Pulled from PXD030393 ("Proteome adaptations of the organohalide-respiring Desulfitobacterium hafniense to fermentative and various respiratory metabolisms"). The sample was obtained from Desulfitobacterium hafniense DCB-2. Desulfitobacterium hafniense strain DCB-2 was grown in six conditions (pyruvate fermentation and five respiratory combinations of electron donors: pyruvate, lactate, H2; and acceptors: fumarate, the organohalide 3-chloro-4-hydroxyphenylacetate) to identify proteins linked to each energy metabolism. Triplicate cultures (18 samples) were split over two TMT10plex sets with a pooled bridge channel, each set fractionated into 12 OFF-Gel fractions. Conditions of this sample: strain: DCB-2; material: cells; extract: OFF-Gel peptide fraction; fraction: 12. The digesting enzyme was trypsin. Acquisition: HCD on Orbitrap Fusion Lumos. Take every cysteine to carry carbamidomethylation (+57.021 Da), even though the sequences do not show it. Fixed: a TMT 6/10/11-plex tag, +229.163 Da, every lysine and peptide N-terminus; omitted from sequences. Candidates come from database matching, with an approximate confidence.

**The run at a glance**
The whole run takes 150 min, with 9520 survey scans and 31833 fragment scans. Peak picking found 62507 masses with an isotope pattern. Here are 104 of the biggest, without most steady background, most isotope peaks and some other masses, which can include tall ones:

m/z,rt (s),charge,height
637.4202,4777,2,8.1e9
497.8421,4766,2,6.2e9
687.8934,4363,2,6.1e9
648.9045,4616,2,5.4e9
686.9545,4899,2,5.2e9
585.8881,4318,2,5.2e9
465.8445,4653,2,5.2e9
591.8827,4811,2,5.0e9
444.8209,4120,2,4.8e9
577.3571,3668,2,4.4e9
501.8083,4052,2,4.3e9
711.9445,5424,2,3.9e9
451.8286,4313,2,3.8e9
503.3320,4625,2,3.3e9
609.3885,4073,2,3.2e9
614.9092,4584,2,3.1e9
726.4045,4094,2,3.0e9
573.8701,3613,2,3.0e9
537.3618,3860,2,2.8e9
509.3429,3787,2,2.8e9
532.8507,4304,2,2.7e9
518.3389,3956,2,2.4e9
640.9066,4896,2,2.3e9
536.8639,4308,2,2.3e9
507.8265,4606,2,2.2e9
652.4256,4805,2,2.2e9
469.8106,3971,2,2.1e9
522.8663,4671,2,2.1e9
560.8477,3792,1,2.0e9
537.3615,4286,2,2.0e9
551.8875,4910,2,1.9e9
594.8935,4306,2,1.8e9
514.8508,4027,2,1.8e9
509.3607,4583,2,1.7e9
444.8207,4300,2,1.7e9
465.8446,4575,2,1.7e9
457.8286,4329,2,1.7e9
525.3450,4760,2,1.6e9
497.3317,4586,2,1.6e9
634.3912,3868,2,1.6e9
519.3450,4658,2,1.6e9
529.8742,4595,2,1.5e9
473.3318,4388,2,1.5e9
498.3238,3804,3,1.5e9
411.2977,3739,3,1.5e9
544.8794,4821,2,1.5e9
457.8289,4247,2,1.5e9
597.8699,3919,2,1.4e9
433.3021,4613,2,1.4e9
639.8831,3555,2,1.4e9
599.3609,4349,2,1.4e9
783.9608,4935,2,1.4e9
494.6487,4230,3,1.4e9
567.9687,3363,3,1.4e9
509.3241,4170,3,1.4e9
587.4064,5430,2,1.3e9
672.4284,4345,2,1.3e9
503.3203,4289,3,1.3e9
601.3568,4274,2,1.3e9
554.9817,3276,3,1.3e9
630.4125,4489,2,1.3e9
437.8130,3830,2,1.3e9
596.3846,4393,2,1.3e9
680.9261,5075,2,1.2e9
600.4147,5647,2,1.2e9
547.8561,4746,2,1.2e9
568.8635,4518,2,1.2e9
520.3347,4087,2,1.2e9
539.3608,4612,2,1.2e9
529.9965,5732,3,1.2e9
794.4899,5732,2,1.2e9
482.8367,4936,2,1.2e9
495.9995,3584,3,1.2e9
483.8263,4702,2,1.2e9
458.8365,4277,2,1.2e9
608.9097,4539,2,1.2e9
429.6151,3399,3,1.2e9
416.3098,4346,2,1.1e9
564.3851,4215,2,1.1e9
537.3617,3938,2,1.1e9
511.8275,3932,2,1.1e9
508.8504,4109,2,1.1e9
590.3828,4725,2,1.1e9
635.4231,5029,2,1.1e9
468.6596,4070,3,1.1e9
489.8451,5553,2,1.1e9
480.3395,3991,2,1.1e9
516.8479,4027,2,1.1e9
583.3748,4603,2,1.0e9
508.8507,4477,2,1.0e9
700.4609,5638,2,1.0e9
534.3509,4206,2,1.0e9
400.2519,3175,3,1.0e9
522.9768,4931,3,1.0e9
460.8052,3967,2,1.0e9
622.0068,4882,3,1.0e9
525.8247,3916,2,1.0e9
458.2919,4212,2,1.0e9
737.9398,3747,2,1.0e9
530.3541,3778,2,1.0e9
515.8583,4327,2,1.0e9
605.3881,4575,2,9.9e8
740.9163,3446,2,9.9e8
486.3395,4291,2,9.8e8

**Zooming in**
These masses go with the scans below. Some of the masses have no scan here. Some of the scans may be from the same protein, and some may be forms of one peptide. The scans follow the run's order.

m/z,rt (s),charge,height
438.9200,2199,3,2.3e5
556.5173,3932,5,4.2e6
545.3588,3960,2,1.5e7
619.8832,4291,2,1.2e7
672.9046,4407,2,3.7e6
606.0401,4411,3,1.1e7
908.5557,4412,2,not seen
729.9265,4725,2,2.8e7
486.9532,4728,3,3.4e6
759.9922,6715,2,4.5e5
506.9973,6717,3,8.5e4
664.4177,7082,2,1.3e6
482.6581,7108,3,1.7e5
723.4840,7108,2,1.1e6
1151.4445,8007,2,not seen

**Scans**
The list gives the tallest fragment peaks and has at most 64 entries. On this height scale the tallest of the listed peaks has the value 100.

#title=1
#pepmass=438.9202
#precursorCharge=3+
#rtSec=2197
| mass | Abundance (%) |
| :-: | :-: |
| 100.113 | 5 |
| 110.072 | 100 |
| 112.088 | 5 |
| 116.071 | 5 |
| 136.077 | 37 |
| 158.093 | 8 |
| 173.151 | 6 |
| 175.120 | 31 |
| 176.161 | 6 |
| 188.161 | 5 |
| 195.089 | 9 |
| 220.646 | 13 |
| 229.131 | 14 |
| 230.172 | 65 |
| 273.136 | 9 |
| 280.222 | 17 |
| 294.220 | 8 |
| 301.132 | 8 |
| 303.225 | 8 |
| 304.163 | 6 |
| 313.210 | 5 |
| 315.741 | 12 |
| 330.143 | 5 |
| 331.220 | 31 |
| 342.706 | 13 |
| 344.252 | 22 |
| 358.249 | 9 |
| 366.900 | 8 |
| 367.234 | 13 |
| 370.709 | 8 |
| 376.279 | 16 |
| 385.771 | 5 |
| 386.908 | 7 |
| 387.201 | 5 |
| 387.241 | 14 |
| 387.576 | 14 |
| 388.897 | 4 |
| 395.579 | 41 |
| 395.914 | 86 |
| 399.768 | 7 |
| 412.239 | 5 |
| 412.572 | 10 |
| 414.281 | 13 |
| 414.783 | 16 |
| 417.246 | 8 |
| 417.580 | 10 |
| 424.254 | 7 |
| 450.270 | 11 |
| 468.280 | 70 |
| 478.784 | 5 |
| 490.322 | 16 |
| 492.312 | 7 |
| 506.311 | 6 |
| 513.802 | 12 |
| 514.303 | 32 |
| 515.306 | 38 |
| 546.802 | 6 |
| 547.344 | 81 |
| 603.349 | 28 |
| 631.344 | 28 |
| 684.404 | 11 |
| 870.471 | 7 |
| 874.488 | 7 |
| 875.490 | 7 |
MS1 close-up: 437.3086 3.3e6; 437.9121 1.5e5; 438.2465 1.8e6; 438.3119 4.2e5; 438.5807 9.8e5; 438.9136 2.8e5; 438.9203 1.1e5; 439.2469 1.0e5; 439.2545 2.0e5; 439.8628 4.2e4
Leading candidate: THYHGNK
Estimated probability: 0.99
Peak identities: y1 (376.279), y2 (490.322), y3 (547.344), y4 (684.404), y4++ (342.706), b1 (331.220), b2 (468.280), b3 (631.344), b2-H2O (450.270), a1 (303.225), a3 (603.349), imm. H (110.072), imm. Y (136.077), cleaved tag (230.172)

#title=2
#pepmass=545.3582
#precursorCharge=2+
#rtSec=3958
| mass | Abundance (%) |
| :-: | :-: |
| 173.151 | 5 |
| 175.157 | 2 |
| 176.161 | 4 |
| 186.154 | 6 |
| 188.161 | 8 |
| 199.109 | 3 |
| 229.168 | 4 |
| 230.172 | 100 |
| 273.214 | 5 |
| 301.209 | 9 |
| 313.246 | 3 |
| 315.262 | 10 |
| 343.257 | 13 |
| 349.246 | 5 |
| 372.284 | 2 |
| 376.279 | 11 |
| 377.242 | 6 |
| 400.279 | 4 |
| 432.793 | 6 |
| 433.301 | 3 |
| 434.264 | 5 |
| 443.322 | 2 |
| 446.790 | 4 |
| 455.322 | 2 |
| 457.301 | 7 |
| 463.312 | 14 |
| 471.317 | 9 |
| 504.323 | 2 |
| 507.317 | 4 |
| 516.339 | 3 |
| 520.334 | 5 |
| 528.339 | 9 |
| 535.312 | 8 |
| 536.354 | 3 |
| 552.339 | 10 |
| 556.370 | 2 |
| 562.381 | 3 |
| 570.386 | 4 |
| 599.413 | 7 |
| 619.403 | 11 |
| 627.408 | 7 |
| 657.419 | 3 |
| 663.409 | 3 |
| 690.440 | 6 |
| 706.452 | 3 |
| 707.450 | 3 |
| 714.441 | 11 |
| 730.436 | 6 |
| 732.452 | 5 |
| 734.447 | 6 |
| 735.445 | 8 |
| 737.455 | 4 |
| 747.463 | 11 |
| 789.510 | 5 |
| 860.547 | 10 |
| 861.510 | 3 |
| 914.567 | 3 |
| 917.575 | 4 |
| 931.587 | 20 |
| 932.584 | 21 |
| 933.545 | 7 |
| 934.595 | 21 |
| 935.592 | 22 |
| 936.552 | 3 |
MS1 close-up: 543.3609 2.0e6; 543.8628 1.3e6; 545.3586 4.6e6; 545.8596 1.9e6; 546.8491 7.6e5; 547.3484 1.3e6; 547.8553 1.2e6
Leading candidate: AVGLSGK
Estimated probability: 0.99
Peak identities: y1 (376.279), y2 (433.301), y3 (520.334), y5 (690.440), y6 (789.510), b1 (301.209), b2 (400.279), b3 (457.301), b4 (570.386), b5 (657.419), b6 (714.441), a1 (273.214), a2 (372.284), precursor-H2O++ (536.354), cleaved tag (230.172)

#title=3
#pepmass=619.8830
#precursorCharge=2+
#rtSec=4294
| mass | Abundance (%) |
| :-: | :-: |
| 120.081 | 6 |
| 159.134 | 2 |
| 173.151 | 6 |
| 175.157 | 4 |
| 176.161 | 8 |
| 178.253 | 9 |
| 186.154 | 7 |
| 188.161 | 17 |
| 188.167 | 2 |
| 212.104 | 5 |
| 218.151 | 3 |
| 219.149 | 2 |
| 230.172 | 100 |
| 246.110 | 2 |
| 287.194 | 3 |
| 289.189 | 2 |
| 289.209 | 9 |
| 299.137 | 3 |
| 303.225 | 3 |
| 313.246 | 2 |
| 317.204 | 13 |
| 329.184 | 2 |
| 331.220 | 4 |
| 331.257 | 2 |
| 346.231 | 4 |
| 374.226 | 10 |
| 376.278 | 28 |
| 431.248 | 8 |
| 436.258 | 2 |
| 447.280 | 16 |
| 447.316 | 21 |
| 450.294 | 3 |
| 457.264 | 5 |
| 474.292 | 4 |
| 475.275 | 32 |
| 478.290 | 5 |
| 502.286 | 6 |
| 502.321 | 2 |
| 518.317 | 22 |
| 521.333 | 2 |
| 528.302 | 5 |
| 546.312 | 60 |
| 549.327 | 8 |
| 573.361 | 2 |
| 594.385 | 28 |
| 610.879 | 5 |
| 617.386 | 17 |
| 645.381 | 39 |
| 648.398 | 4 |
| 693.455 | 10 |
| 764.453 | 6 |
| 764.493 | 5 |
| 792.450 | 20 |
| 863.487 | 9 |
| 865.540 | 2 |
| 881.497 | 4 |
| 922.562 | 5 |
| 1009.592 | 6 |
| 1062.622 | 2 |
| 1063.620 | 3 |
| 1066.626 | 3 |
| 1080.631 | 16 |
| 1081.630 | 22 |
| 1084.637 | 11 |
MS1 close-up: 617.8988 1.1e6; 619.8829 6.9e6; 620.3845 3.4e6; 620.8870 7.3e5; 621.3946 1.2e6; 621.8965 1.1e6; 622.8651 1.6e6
Leading candidate: SGTAVFAK
Estimated probability: 0.99
Peak identities: y1 (376.278), y2 (447.316), y3 (594.385), y4 (693.455), y5 (764.493), y6 (865.540), y7 (922.562), b1 (317.204), b2 (374.226), b3 (475.275), b4 (546.312), b5 (645.381), b6 (792.450), b7 (863.487), b3-H2O (457.264), b4-H2O (528.302), a1 (289.209), a2 (346.231), a3 (447.280), a4 (518.317), a5 (617.386), a6 (764.453), precursor-H2O++ (610.879), internal GTAV (329.184), imm. F (120.081), cleaved tag (230.172)

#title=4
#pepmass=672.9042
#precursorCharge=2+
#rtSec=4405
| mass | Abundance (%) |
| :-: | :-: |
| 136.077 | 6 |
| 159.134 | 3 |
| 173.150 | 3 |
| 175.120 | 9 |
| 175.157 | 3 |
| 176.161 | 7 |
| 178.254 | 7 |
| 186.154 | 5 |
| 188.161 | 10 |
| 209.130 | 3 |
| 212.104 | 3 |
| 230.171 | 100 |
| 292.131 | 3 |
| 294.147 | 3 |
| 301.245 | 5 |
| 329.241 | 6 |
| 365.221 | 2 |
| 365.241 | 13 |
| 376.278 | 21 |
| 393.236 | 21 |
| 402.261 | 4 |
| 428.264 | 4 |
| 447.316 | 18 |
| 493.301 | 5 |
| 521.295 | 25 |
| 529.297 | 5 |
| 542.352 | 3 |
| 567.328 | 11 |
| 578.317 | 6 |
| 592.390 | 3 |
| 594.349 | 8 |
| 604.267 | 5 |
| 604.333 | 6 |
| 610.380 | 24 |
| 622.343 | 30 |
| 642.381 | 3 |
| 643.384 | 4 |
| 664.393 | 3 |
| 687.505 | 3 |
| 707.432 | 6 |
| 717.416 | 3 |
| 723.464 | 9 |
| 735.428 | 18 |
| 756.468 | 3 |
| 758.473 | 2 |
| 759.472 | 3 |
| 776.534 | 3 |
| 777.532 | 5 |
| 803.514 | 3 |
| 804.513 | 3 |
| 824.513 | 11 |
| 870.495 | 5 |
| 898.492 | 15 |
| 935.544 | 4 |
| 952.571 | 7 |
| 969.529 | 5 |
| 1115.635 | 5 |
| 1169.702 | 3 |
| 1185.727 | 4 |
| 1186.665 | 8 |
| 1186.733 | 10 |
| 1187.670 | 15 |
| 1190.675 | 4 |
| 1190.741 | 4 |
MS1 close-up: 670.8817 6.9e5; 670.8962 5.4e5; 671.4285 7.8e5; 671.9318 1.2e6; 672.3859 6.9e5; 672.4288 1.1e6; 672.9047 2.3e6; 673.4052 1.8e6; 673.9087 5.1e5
Leading candidate: YQTIYAK
Estimated probability: 0.99
Peak identities: y1 (376.278), y2 (447.316), y3 (610.380), y4 (723.464), y5 (824.513), y6 (952.571), b1 (393.236), b2 (521.295), b3 (622.343), b4 (735.428), b5 (898.492), b6 (969.529), y6-NH3 (935.544), b3-H2O (604.333), b4-H2O (717.416), a1 (365.241), a2 (493.301), a3 (594.349), a4 (707.432), a5 (870.495), precursor-NH3++ (664.393), imm. Y (136.077), cleaved tag (230.171)

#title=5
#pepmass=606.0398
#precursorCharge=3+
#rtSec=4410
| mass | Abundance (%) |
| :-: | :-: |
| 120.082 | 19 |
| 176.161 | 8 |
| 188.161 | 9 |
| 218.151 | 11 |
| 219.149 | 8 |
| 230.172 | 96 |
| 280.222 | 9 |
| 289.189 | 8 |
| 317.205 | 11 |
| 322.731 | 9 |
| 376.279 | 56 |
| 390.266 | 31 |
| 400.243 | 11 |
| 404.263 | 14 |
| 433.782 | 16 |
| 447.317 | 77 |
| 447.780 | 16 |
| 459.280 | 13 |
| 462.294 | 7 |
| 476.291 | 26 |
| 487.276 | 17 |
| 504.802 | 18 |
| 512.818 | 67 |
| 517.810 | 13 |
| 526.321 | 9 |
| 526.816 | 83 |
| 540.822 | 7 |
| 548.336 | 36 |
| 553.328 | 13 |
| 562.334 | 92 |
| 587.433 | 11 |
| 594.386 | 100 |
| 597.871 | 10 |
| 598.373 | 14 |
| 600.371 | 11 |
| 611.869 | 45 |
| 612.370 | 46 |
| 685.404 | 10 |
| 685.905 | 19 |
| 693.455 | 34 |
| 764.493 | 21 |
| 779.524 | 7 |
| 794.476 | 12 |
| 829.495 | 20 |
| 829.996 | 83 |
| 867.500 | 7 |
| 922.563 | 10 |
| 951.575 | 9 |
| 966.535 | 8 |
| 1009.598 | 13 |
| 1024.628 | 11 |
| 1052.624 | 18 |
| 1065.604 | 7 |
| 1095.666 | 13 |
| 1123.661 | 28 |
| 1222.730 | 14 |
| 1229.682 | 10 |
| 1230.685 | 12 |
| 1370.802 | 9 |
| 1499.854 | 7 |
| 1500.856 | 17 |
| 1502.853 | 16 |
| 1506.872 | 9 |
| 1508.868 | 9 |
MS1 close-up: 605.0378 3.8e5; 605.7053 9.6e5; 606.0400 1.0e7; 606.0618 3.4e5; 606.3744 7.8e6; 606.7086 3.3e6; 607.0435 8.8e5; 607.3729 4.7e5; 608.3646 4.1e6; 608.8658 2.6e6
Relative to scan 3, this peptide measures about 577.35 Da heavier. Shared peaks include that scan's y1, y2, y3, y4, y5 and y7. Shifted by that mass: that scan's b2 to 951.575 (b5 here), b3 to 1052.624 (b6 here), b4 to 1123.661 (b7 here), b5 to 1222.730 (b8 here).
Leading candidate: KGYSGTAVFAK
Estimated probability: 0.99
Peak identities: y1 (376.279), y2 (447.317), y3 (594.386), y4 (693.455), y5 (764.493), y7 (922.563), y8 (1009.598), y10 (1229.682), b1 (587.433), b2++ (322.731), b3++ (404.263), b4++ (447.780), b5 (951.575), b5++ (476.291), b6 (1052.624), b6++ (526.816), b7 (1123.661), b7++ (562.334), b8 (1222.730), b8++ (611.869), b9++ (685.404), b6-H2O++ (517.810), b7-H2O++ (553.328), a3 (779.524), a6 (1024.628), a7 (1095.666), precursor-NH3+++ (600.371), imm. F (120.082), cleaved tag (230.172), b8++ iso1 (612.370), y10 iso1 (1230.685)

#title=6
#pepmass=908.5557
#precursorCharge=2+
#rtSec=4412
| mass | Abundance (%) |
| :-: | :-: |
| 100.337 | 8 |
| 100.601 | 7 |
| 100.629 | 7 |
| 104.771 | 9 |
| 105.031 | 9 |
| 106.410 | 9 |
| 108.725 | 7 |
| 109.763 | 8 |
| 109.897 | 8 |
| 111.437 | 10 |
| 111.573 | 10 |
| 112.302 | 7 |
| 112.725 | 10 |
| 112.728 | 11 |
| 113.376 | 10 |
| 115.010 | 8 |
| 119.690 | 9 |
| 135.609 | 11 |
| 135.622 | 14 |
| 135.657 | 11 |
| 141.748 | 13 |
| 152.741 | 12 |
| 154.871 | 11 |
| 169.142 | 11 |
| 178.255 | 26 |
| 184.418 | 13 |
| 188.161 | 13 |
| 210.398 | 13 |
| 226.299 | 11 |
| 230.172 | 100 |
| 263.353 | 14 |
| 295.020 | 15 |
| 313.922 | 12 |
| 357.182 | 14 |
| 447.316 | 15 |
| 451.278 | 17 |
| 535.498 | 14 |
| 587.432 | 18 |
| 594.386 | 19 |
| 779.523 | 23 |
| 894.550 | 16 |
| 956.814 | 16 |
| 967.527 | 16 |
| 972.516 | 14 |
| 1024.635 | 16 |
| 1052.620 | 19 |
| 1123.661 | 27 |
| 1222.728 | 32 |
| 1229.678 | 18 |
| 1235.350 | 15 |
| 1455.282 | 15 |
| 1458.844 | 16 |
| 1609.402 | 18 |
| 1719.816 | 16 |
Same neutral mass as scan 5, at another charge and at about the same time. Recurring here: that scan's b1, b6, b7, b8, y2, y3 and y10.
Leading candidate: KGYSGTAVFAK
Estimated probability: 0.99
Peak identities: y2 (447.316), y3 (594.386), y10 (1229.678), b1 (587.432), b4 (894.550), b6 (1052.620), b7 (1123.661), b8 (1222.728), a3 (779.523), cleaved tag (230.172)

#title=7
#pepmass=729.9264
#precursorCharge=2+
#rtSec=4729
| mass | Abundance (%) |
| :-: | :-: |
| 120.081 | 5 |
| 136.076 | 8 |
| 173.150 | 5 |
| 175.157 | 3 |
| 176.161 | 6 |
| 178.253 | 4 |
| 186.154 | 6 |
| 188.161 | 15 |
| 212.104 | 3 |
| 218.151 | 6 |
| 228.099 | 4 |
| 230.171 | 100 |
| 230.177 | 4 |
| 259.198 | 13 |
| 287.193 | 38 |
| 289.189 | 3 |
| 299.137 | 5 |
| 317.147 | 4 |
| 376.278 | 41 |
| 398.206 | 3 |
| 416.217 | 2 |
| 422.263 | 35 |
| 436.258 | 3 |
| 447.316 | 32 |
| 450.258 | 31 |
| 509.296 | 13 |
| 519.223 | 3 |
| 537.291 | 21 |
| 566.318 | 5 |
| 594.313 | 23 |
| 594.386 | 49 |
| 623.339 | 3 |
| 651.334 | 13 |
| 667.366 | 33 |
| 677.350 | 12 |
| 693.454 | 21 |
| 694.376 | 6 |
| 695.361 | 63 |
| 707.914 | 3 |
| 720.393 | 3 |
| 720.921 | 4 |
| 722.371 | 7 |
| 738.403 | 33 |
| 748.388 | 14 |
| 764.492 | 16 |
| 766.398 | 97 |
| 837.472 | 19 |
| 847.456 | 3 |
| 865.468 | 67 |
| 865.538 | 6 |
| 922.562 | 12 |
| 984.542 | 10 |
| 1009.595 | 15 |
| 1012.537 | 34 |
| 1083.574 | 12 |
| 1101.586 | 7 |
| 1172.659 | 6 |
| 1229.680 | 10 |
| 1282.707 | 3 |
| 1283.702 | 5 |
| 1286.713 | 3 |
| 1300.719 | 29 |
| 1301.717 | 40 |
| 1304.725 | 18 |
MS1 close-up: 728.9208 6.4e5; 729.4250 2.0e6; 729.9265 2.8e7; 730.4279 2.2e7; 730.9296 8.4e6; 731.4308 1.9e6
Compared with scan 3, this peptide measures about 220.09 Da heavier. Shared peaks include that scan's y1, y2, y3, y4, y5, y6 and y7. Moved by the same mass: that scan's b1 to 537.291 (b3 here), b2 to 594.313 (b4 here), b3 to 695.361 (b5 here), b4 to 766.398 (b6 here), b5 to 865.468 (b7 here).
Leading candidate: GYSGTAVFAK
Estimated probability: 0.99
Peak identities: y1 (376.278), y2 (447.316), y3 (594.386), y4 (693.454), y5 (764.492), y6 (865.538), y7 (922.562), y8 (1009.595), y9 (1172.659), b1 (287.193), b2 (450.258), b3 (537.291), b4 (594.313), b5 (695.361), b6 (766.398), b7 (865.468), b8 (1012.537), b9 (1083.574), b5-H2O (677.350), b6-H2O (748.388), b7-H2O (847.456), a1 (259.198), a2 (422.263), a3 (509.296), a4 (566.318), a5 (667.366), a6 (738.403), a7 (837.472), a8 (984.542), precursor-H2O++ (720.921), internal SGTA (317.147), imm. F (120.081), imm. Y (136.076), cleaved tag (230.171)

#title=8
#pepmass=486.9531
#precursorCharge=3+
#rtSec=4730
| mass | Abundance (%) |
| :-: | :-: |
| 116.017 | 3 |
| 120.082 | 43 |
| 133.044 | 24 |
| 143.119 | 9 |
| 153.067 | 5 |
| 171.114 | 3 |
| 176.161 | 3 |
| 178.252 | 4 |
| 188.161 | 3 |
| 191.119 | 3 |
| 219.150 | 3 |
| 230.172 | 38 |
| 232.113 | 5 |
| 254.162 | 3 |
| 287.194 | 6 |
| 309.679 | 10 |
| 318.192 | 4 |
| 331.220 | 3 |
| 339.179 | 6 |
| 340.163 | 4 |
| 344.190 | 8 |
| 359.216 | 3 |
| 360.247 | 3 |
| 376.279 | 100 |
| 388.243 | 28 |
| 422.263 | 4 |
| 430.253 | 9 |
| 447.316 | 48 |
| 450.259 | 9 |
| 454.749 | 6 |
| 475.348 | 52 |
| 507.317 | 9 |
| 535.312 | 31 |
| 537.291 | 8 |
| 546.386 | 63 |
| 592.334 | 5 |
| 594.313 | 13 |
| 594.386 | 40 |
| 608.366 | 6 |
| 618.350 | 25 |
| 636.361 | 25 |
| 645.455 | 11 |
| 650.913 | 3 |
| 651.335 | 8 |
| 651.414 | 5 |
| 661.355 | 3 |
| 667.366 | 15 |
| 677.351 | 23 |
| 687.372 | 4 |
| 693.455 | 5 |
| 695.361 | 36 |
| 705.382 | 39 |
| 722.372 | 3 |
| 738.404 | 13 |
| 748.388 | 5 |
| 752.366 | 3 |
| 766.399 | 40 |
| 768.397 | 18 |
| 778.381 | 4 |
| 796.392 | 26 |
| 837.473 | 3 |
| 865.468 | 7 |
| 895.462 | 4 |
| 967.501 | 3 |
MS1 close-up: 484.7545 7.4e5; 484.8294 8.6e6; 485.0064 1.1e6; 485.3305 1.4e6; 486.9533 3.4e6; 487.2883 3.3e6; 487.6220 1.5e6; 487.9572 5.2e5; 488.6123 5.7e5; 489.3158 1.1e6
The same neutral mass as scan 7, in a different charge state and at about the same time. The peaks in common include scan 7's b4, b5, b6, b7, y1, y2, y3 and y4.
Leading candidate: GYSGTAVFAK
Estimated probability: 0.99
Peak identities: y1 (376.279), y2 (447.316), y3 (594.386), y4 (693.455), b1 (287.194), b2 (450.259), b3 (537.291), b4 (594.313), b5 (695.361), b6 (766.399), b7 (865.468), b5-H2O (677.351), b6-H2O (748.388), a2 (422.263), a5 (667.366), a6 (738.404), a7 (837.473), internal AV-CO (143.119), internal AV (171.114), imm. F (120.082), cleaved tag (230.172)

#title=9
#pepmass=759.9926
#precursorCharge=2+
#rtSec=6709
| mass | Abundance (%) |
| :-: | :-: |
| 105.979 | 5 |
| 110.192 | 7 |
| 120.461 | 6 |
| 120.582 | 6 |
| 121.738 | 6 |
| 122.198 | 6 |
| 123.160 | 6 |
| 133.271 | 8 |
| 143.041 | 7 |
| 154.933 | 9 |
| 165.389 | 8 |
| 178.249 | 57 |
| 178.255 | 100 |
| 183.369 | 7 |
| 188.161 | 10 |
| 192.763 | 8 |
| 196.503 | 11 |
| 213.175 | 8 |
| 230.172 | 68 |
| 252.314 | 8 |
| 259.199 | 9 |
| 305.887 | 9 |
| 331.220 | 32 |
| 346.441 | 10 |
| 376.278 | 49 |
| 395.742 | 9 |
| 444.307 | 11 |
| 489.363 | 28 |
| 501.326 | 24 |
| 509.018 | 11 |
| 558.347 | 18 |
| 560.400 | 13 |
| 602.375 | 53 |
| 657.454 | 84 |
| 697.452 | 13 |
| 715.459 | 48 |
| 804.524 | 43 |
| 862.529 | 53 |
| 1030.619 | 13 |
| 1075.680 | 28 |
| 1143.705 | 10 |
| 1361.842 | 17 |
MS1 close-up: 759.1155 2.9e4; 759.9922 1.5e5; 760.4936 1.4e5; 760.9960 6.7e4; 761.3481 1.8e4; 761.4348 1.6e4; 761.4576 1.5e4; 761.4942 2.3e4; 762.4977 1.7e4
Leading candidate: TLGTIFPALK
Estimated probability: 0.99
Peak identities: y1 (376.278), y2 (489.363), y3 (560.400), y4 (657.454), y5 (804.524), y8 (1075.680), b1 (331.220), b2 (444.307), b3 (501.326), b4 (602.375), b5 (715.459), b6 (862.529), b8 (1030.619), b9 (1143.705), b5-H2O (697.452), cleaved tag (230.172)

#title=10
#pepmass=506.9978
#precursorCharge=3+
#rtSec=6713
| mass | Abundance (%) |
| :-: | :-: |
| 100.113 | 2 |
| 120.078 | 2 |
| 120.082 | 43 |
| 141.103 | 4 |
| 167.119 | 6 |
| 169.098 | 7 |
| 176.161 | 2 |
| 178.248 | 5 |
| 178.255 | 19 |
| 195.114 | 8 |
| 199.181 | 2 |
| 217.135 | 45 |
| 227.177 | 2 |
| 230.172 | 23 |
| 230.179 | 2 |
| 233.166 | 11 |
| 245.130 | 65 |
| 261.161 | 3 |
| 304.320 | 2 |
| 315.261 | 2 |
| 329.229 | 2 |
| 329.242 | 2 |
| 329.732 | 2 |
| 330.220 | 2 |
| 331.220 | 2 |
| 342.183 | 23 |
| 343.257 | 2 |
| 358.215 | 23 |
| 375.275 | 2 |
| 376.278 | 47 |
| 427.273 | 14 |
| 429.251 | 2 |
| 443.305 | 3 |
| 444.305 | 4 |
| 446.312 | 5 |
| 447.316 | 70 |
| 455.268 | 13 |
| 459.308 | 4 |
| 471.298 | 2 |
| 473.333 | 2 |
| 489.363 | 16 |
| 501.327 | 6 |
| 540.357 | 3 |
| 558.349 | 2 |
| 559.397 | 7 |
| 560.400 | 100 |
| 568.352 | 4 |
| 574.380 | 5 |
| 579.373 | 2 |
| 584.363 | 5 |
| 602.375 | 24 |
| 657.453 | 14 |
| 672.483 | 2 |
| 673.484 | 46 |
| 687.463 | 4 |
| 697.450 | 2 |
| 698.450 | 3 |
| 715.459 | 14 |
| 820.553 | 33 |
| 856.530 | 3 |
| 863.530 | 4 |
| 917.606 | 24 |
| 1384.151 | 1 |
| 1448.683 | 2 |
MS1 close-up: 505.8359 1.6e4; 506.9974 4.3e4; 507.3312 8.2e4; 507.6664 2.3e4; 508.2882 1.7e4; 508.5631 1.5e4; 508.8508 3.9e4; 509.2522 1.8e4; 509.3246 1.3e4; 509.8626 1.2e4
Same neutral mass as scan 9, in a different charge state and at about the same time. Shared peaks include scan 9's b2, b3, b4, b5, y1, y2, y3 and y4.
Leading candidate: TLGTIFPALK
Estimated probability: 0.99
Peak identities: y1 (376.278), y2 (489.363), y3 (560.400), y4 (657.453), y4++ (329.229), y6 (917.606), y6++ (459.308), b1 (331.220), b2 (444.305), b3 (501.327), b4 (602.375), b5 (715.459), b4-H2O (584.363), b5-H2O (697.450), a3 (473.333), a4 (574.380), a5 (687.463), internal IFP (358.215), internal IFPA (429.251), imm. F (120.082), cleaved tag (230.172)

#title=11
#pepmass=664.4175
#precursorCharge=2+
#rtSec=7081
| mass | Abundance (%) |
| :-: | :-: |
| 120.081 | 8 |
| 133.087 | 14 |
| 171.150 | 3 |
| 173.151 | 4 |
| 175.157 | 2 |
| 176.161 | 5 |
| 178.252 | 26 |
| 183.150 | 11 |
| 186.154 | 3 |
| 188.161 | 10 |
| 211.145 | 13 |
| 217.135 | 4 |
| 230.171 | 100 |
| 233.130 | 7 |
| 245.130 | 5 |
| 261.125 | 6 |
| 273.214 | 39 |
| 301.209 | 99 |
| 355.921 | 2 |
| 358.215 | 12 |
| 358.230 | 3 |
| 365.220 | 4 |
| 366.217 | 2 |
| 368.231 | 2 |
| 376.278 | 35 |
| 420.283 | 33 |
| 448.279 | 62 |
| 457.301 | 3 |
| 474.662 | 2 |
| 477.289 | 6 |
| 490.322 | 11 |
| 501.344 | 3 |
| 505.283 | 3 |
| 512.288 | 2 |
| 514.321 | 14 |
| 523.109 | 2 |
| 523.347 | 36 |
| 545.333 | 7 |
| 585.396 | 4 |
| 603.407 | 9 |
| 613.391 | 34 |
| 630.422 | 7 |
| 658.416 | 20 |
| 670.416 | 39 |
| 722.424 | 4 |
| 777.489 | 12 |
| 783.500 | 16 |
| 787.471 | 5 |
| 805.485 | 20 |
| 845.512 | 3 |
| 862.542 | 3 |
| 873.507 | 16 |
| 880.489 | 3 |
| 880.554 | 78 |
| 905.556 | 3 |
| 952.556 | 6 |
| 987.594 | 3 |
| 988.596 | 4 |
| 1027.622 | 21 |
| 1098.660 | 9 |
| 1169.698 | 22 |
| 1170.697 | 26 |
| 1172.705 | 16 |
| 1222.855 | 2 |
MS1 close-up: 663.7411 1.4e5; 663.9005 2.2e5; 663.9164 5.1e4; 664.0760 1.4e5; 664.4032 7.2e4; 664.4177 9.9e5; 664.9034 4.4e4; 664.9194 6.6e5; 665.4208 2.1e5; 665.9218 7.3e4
Leading candidate: AFPLFFK
Estimated probability: 0.99
Peak identities: y1 (376.278), y2 (523.347), y3 (670.416), y4 (783.500), y5 (880.554), y6 (1027.622), b1 (301.209), b2 (448.279), b3 (545.333), b4 (658.416), b5 (805.485), b6 (952.556), b5-H2O (787.471), a1 (273.214), a2 (420.283), a4 (630.422), a5 (777.489), internal PL-CO (183.150), internal PL (211.145), internal FP-CO (217.135), internal FP (245.130), internal FPL (358.215), internal FPLF (505.283), imm. F (120.081), cleaved tag (230.171)

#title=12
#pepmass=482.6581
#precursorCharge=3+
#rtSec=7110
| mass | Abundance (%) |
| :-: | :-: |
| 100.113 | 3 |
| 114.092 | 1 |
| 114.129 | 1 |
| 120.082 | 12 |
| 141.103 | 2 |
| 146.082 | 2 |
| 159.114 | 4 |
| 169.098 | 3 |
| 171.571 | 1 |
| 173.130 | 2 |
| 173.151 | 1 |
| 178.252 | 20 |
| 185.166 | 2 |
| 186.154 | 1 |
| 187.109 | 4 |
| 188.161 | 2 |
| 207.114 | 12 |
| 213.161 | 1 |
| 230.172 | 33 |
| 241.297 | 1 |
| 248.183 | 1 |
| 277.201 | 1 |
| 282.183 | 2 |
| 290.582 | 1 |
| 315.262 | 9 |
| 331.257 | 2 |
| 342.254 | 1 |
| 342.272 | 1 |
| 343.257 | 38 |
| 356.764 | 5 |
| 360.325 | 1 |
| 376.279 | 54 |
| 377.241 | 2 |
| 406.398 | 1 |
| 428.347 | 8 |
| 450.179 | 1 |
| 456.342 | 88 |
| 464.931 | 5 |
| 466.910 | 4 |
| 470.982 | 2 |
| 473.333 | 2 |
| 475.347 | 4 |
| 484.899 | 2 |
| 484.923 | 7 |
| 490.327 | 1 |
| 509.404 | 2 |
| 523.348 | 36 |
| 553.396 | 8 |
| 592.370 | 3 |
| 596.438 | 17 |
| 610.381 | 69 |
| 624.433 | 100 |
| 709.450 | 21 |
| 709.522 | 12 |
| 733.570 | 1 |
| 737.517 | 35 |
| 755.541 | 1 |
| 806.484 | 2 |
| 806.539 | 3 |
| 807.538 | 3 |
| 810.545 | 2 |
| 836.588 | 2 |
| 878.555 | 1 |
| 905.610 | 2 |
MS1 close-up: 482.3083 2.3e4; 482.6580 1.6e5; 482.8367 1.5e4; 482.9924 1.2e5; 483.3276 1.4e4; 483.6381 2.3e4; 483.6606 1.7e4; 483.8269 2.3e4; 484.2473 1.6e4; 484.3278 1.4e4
Leading candidate: LIPAIVSFK
Estimated probability: 0.99
Peak identities: y1 (376.279), y2 (523.348), y3 (610.381), y4 (709.450), b1 (343.257), b2 (456.342), b3 (553.396), b4 (624.433), b5 (737.517), b6 (836.588), y3-H2O (592.370), b7-H2O (905.610), a1 (315.262), a2 (428.347), a4 (596.438), a5 (709.522), internal PA-CO (141.103), internal VS-CO (159.114), internal PA (169.098), internal IV-CO (185.166), internal VS (187.109), internal IV (213.161), internal IPA (282.183), imm. F (120.082), cleaved tag (230.172)

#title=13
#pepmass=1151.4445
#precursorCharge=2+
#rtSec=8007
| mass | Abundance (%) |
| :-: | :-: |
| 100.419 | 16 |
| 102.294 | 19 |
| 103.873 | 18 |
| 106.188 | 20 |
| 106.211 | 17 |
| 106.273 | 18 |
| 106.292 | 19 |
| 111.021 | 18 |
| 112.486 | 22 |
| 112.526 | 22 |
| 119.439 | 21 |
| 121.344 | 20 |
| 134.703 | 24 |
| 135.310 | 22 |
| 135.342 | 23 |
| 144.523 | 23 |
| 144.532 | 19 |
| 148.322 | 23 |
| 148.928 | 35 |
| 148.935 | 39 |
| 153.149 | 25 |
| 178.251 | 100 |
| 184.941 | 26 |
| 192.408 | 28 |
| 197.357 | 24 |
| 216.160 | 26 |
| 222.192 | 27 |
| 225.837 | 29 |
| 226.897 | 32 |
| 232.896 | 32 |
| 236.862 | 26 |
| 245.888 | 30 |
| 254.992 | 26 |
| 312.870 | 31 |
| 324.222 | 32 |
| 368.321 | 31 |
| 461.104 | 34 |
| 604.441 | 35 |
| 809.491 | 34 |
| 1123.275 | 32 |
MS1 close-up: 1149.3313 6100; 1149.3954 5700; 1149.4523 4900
Leading candidate: no peptide assigned

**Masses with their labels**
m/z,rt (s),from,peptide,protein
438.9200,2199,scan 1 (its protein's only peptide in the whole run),THYHGNK,Citrate synthase (B8FY79) (rests on one peptide)
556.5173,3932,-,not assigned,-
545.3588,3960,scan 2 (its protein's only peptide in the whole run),AVGLSGK,argB (rests on one peptide)
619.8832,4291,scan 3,SGTAVFAK,Exodeoxyribonuclease III Xth (B8FWT9)
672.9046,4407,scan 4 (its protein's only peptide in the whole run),YQTIYAK,queA (rests on one peptide)
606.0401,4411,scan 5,KGYSGTAVFAK,Exodeoxyribonuclease III Xth (B8FWT9)
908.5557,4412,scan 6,KGYSGTAVFAK,Exodeoxyribonuclease III Xth (B8FWT9)
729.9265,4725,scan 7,GYSGTAVFAK,Exodeoxyribonuclease III Xth (B8FWT9)
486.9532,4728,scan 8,GYSGTAVFAK,Exodeoxyribonuclease III Xth (B8FWT9)
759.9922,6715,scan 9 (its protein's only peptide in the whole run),TLGTIFPALK,DEAD_2 domain protein (B8FYP7) (rests on one peptide)
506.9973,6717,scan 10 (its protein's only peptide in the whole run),TLGTIFPALK,DEAD_2 domain protein (B8FYP7) (rests on one peptide)
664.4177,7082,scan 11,AFPLFFK,Pyruvate phosphate dikinase PEP/pyruvate-binding (B8FZV3)
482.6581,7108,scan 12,LIPAIVSFK,Pyruvate phosphate dikinase PEP/pyruvate-binding (B8FZV3)
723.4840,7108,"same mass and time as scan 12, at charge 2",LIPAIVSFK,Pyruvate phosphate dikinase PEP/pyruvate-binding (B8FZV3)
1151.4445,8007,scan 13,not assigned,-

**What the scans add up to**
- Scans 3, 5, 6, 7 and 8: 3 peptides of Exodeoxyribonuclease III Xth (Dhaf_4586, B8FWT9). These scans cover residues 60-70 of its 250 residues.
- Scans 11 and 12: 2 peptides of Pyruvate phosphate dikinase PEP/pyruvate-binding (Dhaf_1117, B8FZV3). These scans cover residues 400-406 and 511-519 of its 891 residues.